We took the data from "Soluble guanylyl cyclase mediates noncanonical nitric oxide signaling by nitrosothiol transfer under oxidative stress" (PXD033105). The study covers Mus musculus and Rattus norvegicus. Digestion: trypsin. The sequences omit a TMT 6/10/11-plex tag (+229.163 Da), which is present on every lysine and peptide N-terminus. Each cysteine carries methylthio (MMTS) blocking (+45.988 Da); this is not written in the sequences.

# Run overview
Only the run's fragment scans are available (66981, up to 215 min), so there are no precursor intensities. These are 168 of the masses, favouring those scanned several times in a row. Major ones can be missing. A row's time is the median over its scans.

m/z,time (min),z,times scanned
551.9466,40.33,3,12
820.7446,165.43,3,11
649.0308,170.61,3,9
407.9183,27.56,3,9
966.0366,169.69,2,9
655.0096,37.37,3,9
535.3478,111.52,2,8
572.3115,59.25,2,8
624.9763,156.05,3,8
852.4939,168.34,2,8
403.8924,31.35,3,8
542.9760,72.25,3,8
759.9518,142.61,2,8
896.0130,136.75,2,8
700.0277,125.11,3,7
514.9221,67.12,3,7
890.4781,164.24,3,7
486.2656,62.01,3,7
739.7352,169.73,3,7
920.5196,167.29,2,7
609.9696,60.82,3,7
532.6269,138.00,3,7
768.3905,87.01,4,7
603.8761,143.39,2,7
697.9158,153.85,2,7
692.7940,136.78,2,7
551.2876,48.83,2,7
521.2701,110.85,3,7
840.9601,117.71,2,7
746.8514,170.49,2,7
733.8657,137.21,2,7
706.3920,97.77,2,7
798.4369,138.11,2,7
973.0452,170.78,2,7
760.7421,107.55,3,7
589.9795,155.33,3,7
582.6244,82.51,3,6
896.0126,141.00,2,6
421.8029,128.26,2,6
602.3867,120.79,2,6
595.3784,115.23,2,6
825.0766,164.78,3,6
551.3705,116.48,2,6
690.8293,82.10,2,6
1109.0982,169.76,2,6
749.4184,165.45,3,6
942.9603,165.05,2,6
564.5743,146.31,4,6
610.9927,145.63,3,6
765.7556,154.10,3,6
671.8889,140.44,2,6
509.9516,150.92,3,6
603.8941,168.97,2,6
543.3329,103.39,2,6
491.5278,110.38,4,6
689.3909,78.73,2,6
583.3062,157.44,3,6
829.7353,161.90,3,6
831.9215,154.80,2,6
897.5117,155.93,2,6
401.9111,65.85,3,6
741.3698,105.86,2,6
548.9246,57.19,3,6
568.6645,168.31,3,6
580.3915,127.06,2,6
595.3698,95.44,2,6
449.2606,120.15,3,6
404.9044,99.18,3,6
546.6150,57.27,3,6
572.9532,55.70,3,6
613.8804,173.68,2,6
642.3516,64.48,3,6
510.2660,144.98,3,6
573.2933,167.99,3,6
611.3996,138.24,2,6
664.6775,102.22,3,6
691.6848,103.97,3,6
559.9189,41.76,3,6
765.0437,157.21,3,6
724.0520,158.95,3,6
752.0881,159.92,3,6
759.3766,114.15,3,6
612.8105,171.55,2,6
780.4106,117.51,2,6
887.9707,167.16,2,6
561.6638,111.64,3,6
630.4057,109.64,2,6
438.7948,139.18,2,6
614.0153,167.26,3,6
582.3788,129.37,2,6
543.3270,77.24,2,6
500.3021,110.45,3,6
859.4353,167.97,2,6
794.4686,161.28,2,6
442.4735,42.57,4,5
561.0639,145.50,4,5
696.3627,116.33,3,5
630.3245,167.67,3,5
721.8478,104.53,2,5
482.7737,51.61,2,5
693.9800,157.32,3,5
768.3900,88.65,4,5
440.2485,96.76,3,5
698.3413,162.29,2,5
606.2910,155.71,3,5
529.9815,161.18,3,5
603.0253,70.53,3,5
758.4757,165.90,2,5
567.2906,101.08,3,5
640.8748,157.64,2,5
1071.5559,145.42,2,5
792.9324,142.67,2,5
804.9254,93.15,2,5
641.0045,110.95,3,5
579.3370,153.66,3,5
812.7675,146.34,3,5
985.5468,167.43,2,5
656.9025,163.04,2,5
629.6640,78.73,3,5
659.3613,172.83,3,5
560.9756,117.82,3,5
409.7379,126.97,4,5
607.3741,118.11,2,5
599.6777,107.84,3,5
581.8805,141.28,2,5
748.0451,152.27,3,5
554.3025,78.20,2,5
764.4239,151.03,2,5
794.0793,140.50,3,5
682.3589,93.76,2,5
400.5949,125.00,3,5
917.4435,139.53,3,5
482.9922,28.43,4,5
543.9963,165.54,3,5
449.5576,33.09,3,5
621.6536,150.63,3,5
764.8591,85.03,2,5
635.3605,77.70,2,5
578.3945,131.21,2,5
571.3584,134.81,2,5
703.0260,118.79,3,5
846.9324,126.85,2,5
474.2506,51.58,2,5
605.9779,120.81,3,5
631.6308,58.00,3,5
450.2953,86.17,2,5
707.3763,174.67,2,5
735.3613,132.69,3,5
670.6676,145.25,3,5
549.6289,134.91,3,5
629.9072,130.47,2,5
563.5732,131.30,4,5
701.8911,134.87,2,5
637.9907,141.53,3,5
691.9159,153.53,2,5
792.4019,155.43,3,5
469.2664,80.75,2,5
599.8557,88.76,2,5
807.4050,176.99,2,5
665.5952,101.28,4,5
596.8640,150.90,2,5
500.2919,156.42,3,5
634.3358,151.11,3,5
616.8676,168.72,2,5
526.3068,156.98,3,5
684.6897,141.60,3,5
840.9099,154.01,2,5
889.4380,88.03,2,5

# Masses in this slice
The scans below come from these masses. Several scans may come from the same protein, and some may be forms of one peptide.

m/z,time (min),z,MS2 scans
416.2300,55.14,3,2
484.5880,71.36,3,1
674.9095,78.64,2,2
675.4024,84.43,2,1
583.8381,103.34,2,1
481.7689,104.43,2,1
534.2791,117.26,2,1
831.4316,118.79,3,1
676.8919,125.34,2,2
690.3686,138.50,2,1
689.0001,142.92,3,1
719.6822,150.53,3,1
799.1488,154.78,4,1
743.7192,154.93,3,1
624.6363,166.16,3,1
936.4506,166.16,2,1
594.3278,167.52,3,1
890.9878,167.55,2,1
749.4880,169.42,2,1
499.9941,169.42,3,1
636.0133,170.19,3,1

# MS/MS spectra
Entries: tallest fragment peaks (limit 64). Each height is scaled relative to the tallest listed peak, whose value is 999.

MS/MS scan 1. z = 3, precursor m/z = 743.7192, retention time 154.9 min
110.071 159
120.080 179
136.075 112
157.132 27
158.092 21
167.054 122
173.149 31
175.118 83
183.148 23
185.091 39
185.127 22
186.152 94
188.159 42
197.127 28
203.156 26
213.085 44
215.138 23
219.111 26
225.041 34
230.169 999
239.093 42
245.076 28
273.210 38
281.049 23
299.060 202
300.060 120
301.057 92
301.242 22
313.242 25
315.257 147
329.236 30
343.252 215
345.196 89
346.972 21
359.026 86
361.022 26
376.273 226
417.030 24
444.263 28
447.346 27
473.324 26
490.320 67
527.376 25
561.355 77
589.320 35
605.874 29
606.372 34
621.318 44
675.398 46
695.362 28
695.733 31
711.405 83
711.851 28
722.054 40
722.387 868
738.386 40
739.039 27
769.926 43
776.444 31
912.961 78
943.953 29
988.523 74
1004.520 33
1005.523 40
Top hit: IFANTPDSGCVLGM(ox)RK
Conf.: high, 90%
Protein: ATP-dependent 6-phosphofructokinase, muscle type (Pfkm, P47858, Rattus norvegicus)
Peak assignments: immonium F 120.08, tag ion 230.17, a1 315.26, b1 343.25, y1 376.27, b2 490.32, b3 561.36, y9-CH4SO²⁺ 589.32, y9²⁺ 621.32, b4 675.40, parent-CH4SO³⁺ 722.39, b5 776.44, y15²⁺ 943.95, b7 988.52

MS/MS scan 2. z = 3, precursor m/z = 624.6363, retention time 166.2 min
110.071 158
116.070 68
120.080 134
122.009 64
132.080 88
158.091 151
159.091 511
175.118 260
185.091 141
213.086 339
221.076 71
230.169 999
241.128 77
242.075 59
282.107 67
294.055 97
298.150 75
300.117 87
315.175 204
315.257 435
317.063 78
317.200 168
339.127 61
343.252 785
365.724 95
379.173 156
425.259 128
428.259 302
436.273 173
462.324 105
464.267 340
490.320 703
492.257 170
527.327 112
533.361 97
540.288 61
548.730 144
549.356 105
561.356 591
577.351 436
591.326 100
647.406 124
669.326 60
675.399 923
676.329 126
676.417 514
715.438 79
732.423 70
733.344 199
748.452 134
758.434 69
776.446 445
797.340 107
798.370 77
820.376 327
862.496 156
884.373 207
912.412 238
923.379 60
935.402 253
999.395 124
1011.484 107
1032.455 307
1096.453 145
Compared with scan 1, this peptide measures about 357.25 Da lighter. Shared peaks include that scan's b1, b2, b3, b4 and b5.
Top hit: IFANTPDSGCVLGM(ox)R
Conf.: very high, 99%
Protein: ATP-dependent 6-phosphofructokinase, muscle type (Pfkm, P47858, Rattus norvegicus)
Peak assignments: immonium F 120.08, y1-NH3 158.09, y1 175.12, PD-CO internal 185.09, PD internal 213.09, tag ion 230.17, PDS-H2O internal 282.11, SGC internal 294.06, PDS internal 300.12, y3-CH4SO 315.18, a1 315.26, b1 343.25, y3 379.17, y4-CH4SO 428.26, a2 462.32, b2 490.32, y4 492.26, y5-CH4SO 527.33, a3 533.36, y10²⁺ 548.73, b3 561.36, y5 591.33, a4 647.41, b4 675.40, y7-CH4SO 733.34, a5 748.45, b5-H2O 758.43, b5 776.45, y7 797.34, y8-CH4SO 820.38, y8 884.37, y9-CH4SO 935.40, y9 999.40, y10-CH4SO 1032.46, y10 1096.45
Likely also present: SFLVWVNEEDHLR [z=3] - y3 425.26, b2 464.27, y4 540.29, b3 577.35, y5 669.33, b4 676.42, y6 798.37, b5 862.50, y7 912.41, y8 1011.48

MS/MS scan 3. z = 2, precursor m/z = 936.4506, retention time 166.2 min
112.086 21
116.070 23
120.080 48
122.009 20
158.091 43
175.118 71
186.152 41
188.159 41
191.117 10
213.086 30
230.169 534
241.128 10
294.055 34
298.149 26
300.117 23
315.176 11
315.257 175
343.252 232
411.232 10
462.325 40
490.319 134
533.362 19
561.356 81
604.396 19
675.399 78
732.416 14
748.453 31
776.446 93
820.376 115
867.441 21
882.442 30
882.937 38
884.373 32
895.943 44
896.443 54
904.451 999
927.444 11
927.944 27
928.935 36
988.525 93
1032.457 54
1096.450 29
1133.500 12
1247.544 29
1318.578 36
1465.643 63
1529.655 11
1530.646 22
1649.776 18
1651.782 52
Same neutral mass as scan 2, in a different charge state and at about the same time. Shared peaks include scan 2's b1, b2, b3, b4, b5, y1, y8 and y10.
Top hit: IFANTPDSGCVLGM(ox)R
Conf.: very high, 99%
Protein: ATP-dependent 6-phosphofructokinase, muscle type (Pfkm, P47858, Rattus norvegicus)
Peak assignments: immonium R-NH3 112.09, immonium F 120.08, y1-NH3 158.09, y1 175.12, tag ion 230.17, SGC internal 294.06, PDS internal 300.12, y3-CH4SO 315.18, a1 315.26, b1 343.25, a2 462.33, b2 490.32, a3 533.36, b3 561.36, b4 675.40, a5 748.45, b5 776.45, y8-CH4SO 820.38, y8 884.37, parent-CH4SO²⁺ 904.45, parent-H2O²⁺ 927.44, parent-NH3²⁺ 927.94, b7 988.53, y10-CH4SO 1032.46, y10 1096.45, y11-CH4SO 1133.50, y12-CH4SO 1247.54, y13-CH4SO 1318.58, y14-CH4SO 1465.64, y14 1529.66

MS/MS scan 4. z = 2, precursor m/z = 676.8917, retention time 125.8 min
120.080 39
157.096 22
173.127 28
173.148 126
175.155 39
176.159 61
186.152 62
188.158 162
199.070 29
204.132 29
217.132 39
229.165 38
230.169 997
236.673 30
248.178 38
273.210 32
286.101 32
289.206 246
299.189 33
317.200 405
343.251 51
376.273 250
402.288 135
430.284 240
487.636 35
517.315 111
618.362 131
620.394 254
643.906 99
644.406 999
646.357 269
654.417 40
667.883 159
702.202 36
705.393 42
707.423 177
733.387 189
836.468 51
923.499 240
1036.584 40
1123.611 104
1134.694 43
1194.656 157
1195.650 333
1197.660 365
Top hit: SLSESPFK
Conf.: very high, 99%
Protein: Nuclear pore complex protein Nup98-Nup96 (Nup98, P49793, Rattus norvegicus)
Peak assignments: immonium F 120.08, tag ion 230.17, a1 289.21, b1 317.20, y1 376.27, a2 402.29, b2 430.28, b3 517.32, a4 618.36, y3 620.39, b4 646.36, parent-H2O²⁺ 667.88, a5 705.39, y4 707.42, b5 733.39, y5 836.47, y6 923.50, y7 1036.58

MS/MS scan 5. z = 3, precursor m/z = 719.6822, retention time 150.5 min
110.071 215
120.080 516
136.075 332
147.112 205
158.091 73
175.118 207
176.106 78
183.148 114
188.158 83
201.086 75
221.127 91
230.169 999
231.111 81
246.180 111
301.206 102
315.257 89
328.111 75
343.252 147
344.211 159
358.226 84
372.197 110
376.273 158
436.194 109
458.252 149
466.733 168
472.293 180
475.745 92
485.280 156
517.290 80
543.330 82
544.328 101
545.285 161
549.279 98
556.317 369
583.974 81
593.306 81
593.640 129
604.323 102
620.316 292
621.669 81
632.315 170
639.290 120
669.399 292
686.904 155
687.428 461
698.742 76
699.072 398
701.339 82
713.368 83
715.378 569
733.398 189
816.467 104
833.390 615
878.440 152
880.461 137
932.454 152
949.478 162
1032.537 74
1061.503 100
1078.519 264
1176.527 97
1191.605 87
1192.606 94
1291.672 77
Top hit: NNSSSNVEDTFIALNM(ox)R
Conf.: very high, 99%
Protein: Nuclear pore complex protein Nup98-Nup96 (Nup98, P49793, Rattus norvegicus)
Peak assignments: immonium F 120.08, y1-NH3 158.09, y1 175.12, tag ion 230.17, b1 344.21, y3-CH4SO 372.20, y3 436.19, b2 458.25, y4-CH4SO 485.28, a3 517.29, b3 545.29, y4 549.28, y5-CH4SO 556.32, a4 604.32, y5 620.32, b4 632.32, y6-CH4SO 669.40, b5-H2O 701.34, y6 733.40, y7-CH4SO 816.47, b6 833.39, y7 880.46, b7 932.45, y9-CH4SO 1032.54, b8 1061.50, y9-H2O 1078.52, b9 1176.53

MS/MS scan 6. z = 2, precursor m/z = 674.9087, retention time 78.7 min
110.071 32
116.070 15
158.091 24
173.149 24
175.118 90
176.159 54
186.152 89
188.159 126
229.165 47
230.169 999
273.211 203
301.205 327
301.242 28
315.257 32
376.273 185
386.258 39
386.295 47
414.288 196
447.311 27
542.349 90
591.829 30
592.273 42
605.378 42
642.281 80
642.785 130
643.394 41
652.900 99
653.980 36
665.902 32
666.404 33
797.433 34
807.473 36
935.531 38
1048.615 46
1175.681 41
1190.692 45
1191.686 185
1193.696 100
Top hit: ALQTTGTAK
Conf.: very high, 99%
Protein: Nuclear pore complex protein Nup98-Nup96 (Nup98, P49793, Rattus norvegicus)
Peak assignments: tag ion 230.17, a1 273.21, b1 301.21, y1 376.27, a2 386.30, b2 414.29, y2 447.31, b3 542.35, y4 605.38, b4 643.39, parent-H2O²⁺ 665.90, parent-NH3²⁺ 666.40, y6 807.47, y7 935.53, y8 1048.62

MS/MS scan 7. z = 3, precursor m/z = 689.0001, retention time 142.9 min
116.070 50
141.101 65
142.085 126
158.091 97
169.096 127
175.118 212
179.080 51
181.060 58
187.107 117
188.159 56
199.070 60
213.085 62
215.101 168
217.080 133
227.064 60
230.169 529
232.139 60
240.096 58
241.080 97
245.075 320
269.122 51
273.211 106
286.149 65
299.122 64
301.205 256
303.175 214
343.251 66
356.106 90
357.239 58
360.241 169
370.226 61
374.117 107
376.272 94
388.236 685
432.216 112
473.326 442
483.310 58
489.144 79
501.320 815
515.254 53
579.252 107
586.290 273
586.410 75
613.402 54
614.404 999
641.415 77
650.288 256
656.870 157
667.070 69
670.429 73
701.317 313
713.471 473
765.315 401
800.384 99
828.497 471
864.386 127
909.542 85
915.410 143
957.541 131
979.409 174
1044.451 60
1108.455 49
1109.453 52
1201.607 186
Top hit: ASLLVDEEDVDAM(ox)EQR
Conf.: very high, 99%
Protein: Nuclear pore complex protein Nup98-Nup96 (Nup98, P49793, Rattus norvegicus)
Peak assignments: y1-NH3 158.09, y1 175.12, VD-CO internal 187.11, VD internal 215.10, DE-CO internal 217.08, DE-H2O internal 227.06, tag ion 230.17, DE internal 245.08, a1 273.21, y2-NH3 286.15, b1 301.21, y2 303.18, DEE-H2O internal 356.11, a2 360.24, b2-H2O 370.23, DEE internal 374.12, b2 388.24, y3 432.22, a3 473.33, b3-H2O 483.31, DEED internal 489.14, b3 501.32, y4-CH4SO 515.25, y4 579.25, y5-CH4SO 586.29, a4 586.41, b4 614.40, y5 650.29, y6-CH4SO 701.32, b5 713.47, y6 765.32, y7-CH4SO 800.38, b6 828.50, y7 864.39, y8-CH4SO 915.41, b7 957.54, y8 979.41, y9-CH4SO 1044.45, y9 1108.46, y9 13C 1109.45, b9 1201.61

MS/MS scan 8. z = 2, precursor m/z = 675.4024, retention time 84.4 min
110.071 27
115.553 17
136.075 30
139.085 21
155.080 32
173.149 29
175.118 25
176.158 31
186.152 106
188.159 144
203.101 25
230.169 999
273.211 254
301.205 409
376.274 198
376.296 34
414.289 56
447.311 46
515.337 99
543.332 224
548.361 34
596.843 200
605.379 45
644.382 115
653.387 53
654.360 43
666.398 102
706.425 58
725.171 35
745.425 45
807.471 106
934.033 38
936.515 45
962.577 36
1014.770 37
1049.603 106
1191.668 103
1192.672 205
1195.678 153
Compared with scan 6, the neutral mass is about 0.99 Da heavier. Recurring here: that scan's b1, b2, y1, y2, y4 and y6. Moved by the same mass: scan 6's b3 to 543.33, b4 to 644.38, y7 to 936.52, y8 to 1049.60.
Top hit: ALQ(deam)TTGTAK
Conf.: very high, 99%
Protein: Nuclear pore complex protein Nup98-Nup96 (Nup98, P49793, Rattus norvegicus)
Peak assignments: TT internal 203.10, tag ion 230.17, a1 273.21, b1 301.21, y1 376.27, b2 414.29, y2 447.31, a3 515.34, b3 543.33, y3 548.36, y4 605.38, b4 644.38, parent-H2O²⁺ 666.40, y5 706.43, b5 745.43, y6 807.47, y7 936.52, y8 1049.60

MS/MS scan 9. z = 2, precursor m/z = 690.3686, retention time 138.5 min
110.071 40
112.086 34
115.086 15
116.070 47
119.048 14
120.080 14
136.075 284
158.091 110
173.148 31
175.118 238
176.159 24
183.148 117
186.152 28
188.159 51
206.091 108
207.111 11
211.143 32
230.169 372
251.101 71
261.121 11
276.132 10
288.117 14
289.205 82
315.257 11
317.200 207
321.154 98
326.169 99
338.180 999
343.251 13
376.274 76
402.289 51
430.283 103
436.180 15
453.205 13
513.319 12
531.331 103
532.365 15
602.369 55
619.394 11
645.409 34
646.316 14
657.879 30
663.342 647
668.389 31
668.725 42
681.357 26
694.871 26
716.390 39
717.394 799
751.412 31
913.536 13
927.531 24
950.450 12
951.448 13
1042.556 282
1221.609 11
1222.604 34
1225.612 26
Top hit: SITADPLDYR
Conf.: very high, 99%
Protein: Nuclear pore complex protein Nup98-Nup96 (Nup98, P49793, Rattus norvegicus)
Peak assignments: immonium R-NH3 112.09, immonium Y 136.08, y1-NH3 158.09, y1 175.12, PL-CO internal 183.15, PL internal 211.14, tag ion 230.17, TAD internal 288.12, a1 289.21, b1 317.20, y2-NH3 321.15, DPL internal 326.17, y2 338.18, a2 402.29, b2 430.28, y3-NH3 436.18, y3 453.21, b3-H2O 513.32, b3 531.33, b4 602.37, y5-NH3 646.32, y5 663.34, parent-H2O²⁺ 681.36, b5 717.39, b7 927.53, y8 950.45, y8 13C 951.45, b8 1042.56

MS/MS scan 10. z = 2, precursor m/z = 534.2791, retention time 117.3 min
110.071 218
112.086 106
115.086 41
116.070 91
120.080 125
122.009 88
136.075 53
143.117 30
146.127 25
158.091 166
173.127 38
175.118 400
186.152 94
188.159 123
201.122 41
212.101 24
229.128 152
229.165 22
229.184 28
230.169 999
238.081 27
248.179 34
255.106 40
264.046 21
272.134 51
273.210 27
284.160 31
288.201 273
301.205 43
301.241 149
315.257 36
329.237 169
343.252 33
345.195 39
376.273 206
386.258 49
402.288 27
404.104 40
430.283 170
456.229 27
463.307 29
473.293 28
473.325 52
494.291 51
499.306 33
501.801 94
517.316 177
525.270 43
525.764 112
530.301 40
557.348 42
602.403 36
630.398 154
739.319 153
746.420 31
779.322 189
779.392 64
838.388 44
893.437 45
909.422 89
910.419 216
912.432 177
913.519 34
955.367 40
Top hit: VTSLCNR
Conf.: very high, 98%
Protein: Nuclear pore complex protein Nup98-Nup96 (Nup98, P49793, Rattus norvegicus)
Peak assignments: immonium R-NH3 112.09, y1-NH3 158.09, y1 175.12, tag ion 230.17, y2-NH3 272.13, a1 301.24, b1 329.24, a2 402.29, b2 430.28, b3-H2O 499.31, b3 517.32, parent-H2O²⁺ 525.27, parent-NH3²⁺ 525.76, a4 602.40, b4 630.40, y6 739.32, b5 779.39, b6 893.44

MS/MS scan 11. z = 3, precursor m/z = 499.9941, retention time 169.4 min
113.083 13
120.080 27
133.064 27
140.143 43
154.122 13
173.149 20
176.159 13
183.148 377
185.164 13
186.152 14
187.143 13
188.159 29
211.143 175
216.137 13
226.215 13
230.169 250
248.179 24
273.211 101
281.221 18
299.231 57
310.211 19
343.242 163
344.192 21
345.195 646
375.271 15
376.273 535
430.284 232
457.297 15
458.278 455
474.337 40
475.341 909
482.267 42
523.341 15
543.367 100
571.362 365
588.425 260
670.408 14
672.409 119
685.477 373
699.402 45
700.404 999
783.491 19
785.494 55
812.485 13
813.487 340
Top hit: DLLELPIVK
Conf.: high, 90%
Protein: Nuclear pore complex protein Nup98-Nup96 (Nup98, P49793, Rattus norvegicus)
Peak assignments: LP-CO internal 183.15, LP internal 211.14, tag ion 230.17, PIV internal 310.21, y4²⁺ 343.24, b1 345.20, y1 376.27, a2 430.28, b2 458.28, y2 475.34, a3 543.37, b3 571.36, y3 588.43, a4 672.41, y4 685.48, b4 700.40, a5 785.49, b5 813.49

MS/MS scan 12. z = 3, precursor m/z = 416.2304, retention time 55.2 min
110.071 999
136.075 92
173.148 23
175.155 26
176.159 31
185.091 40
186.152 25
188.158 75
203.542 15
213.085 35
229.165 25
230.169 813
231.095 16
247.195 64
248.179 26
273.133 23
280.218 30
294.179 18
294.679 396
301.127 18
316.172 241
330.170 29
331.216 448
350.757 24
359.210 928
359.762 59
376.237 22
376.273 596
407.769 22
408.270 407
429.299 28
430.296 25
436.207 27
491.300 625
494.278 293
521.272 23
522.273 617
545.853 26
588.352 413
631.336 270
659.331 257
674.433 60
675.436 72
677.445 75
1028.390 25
Top hit: unassigned

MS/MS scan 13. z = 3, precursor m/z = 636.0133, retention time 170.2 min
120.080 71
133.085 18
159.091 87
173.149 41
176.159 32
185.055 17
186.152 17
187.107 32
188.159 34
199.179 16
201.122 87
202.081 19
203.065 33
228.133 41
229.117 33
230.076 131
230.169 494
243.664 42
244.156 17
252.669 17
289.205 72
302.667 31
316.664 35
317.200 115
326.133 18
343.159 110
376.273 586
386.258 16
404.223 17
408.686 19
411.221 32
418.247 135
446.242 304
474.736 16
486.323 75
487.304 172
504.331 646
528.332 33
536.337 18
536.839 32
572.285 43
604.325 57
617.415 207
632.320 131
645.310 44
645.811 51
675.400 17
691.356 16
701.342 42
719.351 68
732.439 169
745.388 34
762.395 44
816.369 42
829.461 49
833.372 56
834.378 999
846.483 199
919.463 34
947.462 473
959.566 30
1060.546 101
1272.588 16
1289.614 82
Top hit: SEWSDLLNDLQK
Conf.: very high, 99%
Protein: ATP-dependent 6-phosphofructokinase, muscle type (Pfkm, P47858, Rattus norvegicus)
Peak assignments: immonium W 159.09, SD-H2O internal 185.06, DL-CO internal 201.12, ND-CO internal 202.08, SD internal 203.07, LN internal 228.13, DL internal 229.12, ND internal 230.08, tag ion 230.17, y2-NH3²⁺ 244.16, y2²⁺ 252.67, a1 289.21, b1 317.20, LND internal 343.16, y1 376.27, a2 418.25, b2 446.24, y2-H2O 486.32, y2-NH3 487.30, y2 504.33, a3 604.33, y3 617.42, b3 632.32, a4 691.36, b4-H2O 701.34, b4 719.35, y4 732.44, b5-H2O 816.37, y5-NH3 829.46, b5 834.38, y5 846.48, a6 919.46, b6 947.46, y6 959.57, b7 1060.55, b9-NH3 1272.59, b9 1289.61

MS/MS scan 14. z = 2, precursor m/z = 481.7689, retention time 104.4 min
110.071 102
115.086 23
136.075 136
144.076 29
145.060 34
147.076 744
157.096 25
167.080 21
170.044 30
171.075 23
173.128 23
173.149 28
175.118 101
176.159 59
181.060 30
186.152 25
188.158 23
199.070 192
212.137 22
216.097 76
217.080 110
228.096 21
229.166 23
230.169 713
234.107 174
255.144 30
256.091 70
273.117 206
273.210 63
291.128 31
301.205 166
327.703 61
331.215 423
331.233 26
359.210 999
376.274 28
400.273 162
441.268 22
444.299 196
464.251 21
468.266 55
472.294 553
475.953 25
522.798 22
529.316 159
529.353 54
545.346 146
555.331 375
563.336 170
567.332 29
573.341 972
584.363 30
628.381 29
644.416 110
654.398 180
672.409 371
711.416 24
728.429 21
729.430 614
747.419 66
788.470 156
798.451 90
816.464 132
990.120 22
Top hit: ELTVGSQ
Conf.: very high, 99%
Protein: Nuclear pore complex protein Nup98-Nup96 (Nup98, P49793, Rattus norvegicus)
Peak assignments: GS internal 145.06, y1 147.08, VG internal 157.10, y2-H2O 216.10, y2-NH3 217.08, tag ion 230.17, y2 234.11, y3-H2O 273.12, y3 291.13, a1 331.22, b1 359.21, a2 444.30, b2 472.29, a3 545.35, b3-H2O 555.33, b3 573.34, a4 644.42, b4-H2O 654.40, b4 672.41, b5-H2O 711.42, b5 729.43, a6 788.47, b6-H2O 798.45, b6 816.46

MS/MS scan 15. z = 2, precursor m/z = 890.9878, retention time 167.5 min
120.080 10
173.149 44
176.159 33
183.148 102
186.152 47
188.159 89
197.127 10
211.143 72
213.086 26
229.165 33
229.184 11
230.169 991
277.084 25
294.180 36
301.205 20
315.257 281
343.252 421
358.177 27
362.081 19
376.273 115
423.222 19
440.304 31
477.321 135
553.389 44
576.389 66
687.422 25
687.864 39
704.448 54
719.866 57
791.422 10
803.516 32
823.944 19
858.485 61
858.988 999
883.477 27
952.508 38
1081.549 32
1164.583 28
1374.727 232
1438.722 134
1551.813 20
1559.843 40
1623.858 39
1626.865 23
Top hit: LPLM(ox)ECVQVTK
Conf.: very high, 99%
Protein: ATP-dependent 6-phosphofructokinase, muscle type (Pfkm, P47858, Rattus norvegicus) (or a close relative)
Peak assignments: tag ion 230.17, a1 315.26, b1 343.25, PLM(ox) internal 358.18, y1 376.27, b2 440.30, y2 477.32, b3 553.39, y3 576.39, y4-NH3 687.42, y10-CH4SO²⁺ 687.86, y4 704.45, y10²⁺ 719.87, y5 803.52, parent-CH4SO²⁺ 858.99, y6 952.51, y7 1081.55, y8-CH4SO 1164.58, y10-CH4SO 1374.73, y10 1438.72

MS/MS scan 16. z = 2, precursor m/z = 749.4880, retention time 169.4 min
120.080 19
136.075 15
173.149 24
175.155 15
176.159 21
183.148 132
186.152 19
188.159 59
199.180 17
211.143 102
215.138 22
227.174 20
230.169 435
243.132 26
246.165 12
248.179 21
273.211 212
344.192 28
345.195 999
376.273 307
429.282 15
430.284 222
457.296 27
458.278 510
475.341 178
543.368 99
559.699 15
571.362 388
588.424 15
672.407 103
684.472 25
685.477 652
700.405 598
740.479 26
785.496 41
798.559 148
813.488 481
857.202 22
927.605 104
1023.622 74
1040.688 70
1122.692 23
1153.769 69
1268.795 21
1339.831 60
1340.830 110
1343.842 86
The same neutral mass as scan 11, at another charge and at about the same time. The peaks in common include scan 11's b2, b3, b4, b5, y1, y2, y3 and y4.
Top hit: DLLELPIVK
Conf.: high, 90%
Protein: Nuclear pore complex protein Nup98-Nup96 (Nup98, P49793, Rattus norvegicus)
Peak assignments: LP-CO internal 183.15, LL-CO internal 199.18, LP internal 211.14, LE-CO internal 215.14, LL internal 227.17, tag ion 230.17, LE internal 243.13, b1 345.20, y1 376.27, a2 430.28, b2 458.28, y2 475.34, a3 543.37, b3 571.36, y3 588.42, a4 672.41, y4 685.48, b4 700.41, parent-H2O²⁺ 740.48, a5 785.50, y5 798.56, b5 813.49, y6 927.61, b7 1023.62, y7 1040.69, b8 1122.69, y8 1153.77

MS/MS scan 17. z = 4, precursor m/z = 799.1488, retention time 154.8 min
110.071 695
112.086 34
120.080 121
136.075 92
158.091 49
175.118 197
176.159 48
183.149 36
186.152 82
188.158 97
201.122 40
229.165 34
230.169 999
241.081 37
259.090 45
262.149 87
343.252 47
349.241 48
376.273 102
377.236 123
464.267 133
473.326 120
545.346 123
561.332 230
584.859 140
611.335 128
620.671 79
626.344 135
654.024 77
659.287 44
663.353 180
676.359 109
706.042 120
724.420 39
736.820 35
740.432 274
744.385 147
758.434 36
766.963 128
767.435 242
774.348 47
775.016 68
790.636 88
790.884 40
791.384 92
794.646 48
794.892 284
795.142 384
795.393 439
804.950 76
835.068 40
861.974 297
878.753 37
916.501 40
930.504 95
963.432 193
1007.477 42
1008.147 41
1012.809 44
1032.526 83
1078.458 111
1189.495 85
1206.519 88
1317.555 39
Top hit: FSFLSKPVDENHQQDGDDDSLVSR
Conf.: very high, 99%
Protein: Nuclear pore complex protein Nup98-Nup96 (Nup98, P49793, Rattus norvegicus)
Peak assignments: immonium H 110.07, immonium R-NH3 112.09, immonium F 120.08, y1-NH3 158.09, y1 175.12, LS internal 201.12, tag ion 230.17, y2 262.15, a1 349.24, b1 377.24, b2 464.27, y5 561.33, b6²⁺ 584.86, b3 611.34, b12³⁺ 620.67, b13³⁺ 663.35, y6 676.36, b14³⁺ 706.04, b4 724.42, b9²⁺ 740.43, b15³⁺ 744.39, y7 791.38, parent-H2O⁴⁺ 794.65, parent-NH3⁴⁺ 794.89, parent-NH3⁴⁺ 13C 795.14, parent-NH3⁴⁺ 13C2 795.39, b10²⁺ 804.95, b11²⁺ 861.97, b12²⁺ 930.50, y9 963.43, y10 1078.46, y11-NH3 1189.50, y11 1206.52, y12-NH3 1317.56

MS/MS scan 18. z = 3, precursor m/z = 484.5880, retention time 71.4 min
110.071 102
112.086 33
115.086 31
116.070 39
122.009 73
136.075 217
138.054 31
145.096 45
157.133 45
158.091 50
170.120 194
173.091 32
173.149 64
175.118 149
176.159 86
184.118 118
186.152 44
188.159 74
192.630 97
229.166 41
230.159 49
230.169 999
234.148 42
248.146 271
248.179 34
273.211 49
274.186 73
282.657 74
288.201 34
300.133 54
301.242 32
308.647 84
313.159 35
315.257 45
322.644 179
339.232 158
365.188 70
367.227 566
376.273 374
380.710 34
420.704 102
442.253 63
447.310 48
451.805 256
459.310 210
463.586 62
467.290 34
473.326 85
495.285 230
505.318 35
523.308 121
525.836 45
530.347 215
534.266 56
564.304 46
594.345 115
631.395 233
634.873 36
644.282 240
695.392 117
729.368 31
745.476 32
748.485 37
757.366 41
Top hit: HQCITAM(ox)K
Conf.: very high, 99%
Protein: Nuclear pore complex protein Nup98-Nup96 (Nup98, P49793, Rattus norvegicus)
Peak assignments: immonium H 110.07, b1²⁺ 184.12, tag ion 230.17, b2²⁺ 248.15, b3²⁺ 322.64, a1 339.23, b1 367.23, y1 376.27, b5-H2O²⁺ 420.70, y2-CH4SO 459.31, a2 467.29, b2 495.29, y2 523.31, y3-CH4SO 530.35, y7-H2O²⁺ 534.27, y3 594.35, y4-CH4SO 631.40, b3 644.28, y4 695.39, a4 729.37, b4 757.37

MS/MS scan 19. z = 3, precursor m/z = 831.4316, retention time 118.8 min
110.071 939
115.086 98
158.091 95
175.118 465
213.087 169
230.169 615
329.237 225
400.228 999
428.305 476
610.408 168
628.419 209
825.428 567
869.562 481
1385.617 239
Top hit: VVLSLQHTPDATSNSTPDPQR
Conf.: high, 90%
Protein: Nuclear pore complex protein Nup98-Nup96 (Nup98, P49793, Rattus norvegicus)
Peak assignments: immonium H 110.07, y1-NH3 158.09, y1 175.12, PD internal 213.09, tag ion 230.17, b1 329.24, y3 400.23, b2 428.31, b4-H2O 610.41, b4 628.42, parent-H2O³⁺ 825.43, b6 869.56, y13 1385.62

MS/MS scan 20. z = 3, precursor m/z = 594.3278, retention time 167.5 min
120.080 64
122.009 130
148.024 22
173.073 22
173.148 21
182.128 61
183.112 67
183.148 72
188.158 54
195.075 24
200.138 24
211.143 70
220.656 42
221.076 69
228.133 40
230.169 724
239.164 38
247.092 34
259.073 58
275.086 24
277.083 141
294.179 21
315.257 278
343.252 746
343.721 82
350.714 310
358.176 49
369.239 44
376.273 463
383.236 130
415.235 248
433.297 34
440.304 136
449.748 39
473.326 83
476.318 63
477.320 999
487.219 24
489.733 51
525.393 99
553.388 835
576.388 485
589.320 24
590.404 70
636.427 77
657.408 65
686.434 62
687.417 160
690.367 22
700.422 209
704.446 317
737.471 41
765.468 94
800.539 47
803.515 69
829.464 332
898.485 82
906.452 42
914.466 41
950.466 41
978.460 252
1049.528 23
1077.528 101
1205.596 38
The same neutral mass as scan 15, at another charge and at about the same time. Shared peaks include that scan's b1, b2, b3, y1, y2, y3, y4 and y5.
Top hit: LPLM(ox)ECVQVTK
Conf.: very high, 99%
Protein: ATP-dependent 6-phosphofructokinase, muscle type (Pfkm, P47858, Rattus norvegicus) (or a close relative)
Peak assignments: PL-CO internal 183.15, VQ-CO internal 200.14, PL internal 211.14, VQ internal 228.13, tag ion 230.17, y2²⁺ 239.16, M(ox)E-H2O internal 259.07, M(ox)E internal 277.08, a1 315.26, b1 343.25, y4-H2O²⁺ 343.72, PLM(ox) internal 358.18, y1 376.27, b2 440.30, y2 477.32, PLM(ox)E internal 487.22, a3 525.39, b3 553.39, y3 576.39, b4-CH4SO 636.43, y4-H2O 686.43, y4-NH3 687.42, b4 700.42, y4 704.45, b5-CH4SO 765.47, y5 803.52, b5 829.46, b6-CH4SO 914.47, a6 950.47, b6 978.46, a7 1049.53, b7 1077.53, b8 1205.60

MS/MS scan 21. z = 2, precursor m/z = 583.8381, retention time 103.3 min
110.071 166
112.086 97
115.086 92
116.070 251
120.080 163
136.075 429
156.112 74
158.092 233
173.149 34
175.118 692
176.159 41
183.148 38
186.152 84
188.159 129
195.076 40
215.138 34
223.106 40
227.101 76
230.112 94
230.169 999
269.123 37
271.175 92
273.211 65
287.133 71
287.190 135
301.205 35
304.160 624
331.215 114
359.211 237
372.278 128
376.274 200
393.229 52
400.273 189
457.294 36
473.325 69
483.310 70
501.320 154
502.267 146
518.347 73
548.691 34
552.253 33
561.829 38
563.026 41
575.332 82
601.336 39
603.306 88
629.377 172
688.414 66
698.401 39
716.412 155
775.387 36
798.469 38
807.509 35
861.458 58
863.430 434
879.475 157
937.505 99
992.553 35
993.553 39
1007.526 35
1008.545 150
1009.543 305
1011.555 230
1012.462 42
Top hit: GLTQSYLR
Conf.: very high, 99%
Protein: Nuclear pore complex protein Nup98-Nup96 (Nup98, P49793, Rattus norvegicus)
Peak assignments: immonium R-NH3 112.09, immonium Y 136.08, y1-NH3 158.09, y1 175.12, tag ion 230.17, y2-NH3 271.18, b1 287.19, a2 372.28, b2 400.27, a3 473.33, b3-H2O 483.31, b3 501.32, b4 629.38, a5 688.41, b5-H2O 698.40, b5 716.41, b6-H2O 861.46, b6 879.48, b7 992.55, b7 13C 993.55

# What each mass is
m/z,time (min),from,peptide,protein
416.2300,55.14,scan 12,unlabelled,-
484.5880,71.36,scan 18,HQCITAM(ox)K,Nup98
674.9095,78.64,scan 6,ALQTTGTAK,Nup98
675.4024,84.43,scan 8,ALQ(deam)TTGTAK,Nup98
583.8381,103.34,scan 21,GLTQSYLR,Nup98
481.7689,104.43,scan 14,ELTVGSQ,Nup98
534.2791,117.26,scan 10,VTSLCNR,Nup98
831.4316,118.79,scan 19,VVLSLQHTPDATSNSTPDPQR,Nup98
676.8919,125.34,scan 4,SLSESPFK,Nup98
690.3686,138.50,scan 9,SITADPLDYR,Nup98
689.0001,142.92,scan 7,ASLLVDEEDVDAM(ox)EQR,Nup98
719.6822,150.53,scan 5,NNSSSNVEDTFIALNM(ox)R,Nup98
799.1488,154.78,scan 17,FSFLSKPVDENHQQDGDDDSLVSR,Nup98
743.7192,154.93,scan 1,IFANTPDSGCVLGM(ox)RK,Pfkm
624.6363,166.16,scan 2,IFANTPDSGCVLGM(ox)R,Pfkm
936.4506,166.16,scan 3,IFANTPDSGCVLGM(ox)R,Pfkm
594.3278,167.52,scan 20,LPLM(ox)ECVQVTK,Pfkm (or a close relative)
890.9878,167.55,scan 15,LPLM(ox)ECVQVTK,Pfkm (or a close relative)
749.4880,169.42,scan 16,DLLELPIVK,Nup98
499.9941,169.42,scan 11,DLLELPIVK,Nup98
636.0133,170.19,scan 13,SEWSDLLNDLQK,Pfkm

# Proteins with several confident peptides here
- Scans 1, 2, 3, 13, 15 and 20: 4 peptides of ATP-dependent 6-phosphofructokinase, muscle type (Pfkm, P47858, Rattus norvegicus). These scans cover residues 130-141, 346-356 and 700-715 of its 780 residues. 1 of the peptides could also come from a close relative.
- Scans 4, 5, 6, 7, 8, 9, 10, 11, 14, 16, 17, 18, 19 and 21: 12 peptides of Nuclear pore complex protein Nup98-Nup96 (Nup98, P49793, Rattus norvegicus). These scans cover residues 186-193, 564-572, 634-657, 678-694, 996-1011, 1187-1194, 1258-1266, 1513-1522, 1722-1728, 1756-1776 and 1802-1816 of its 1816 residues.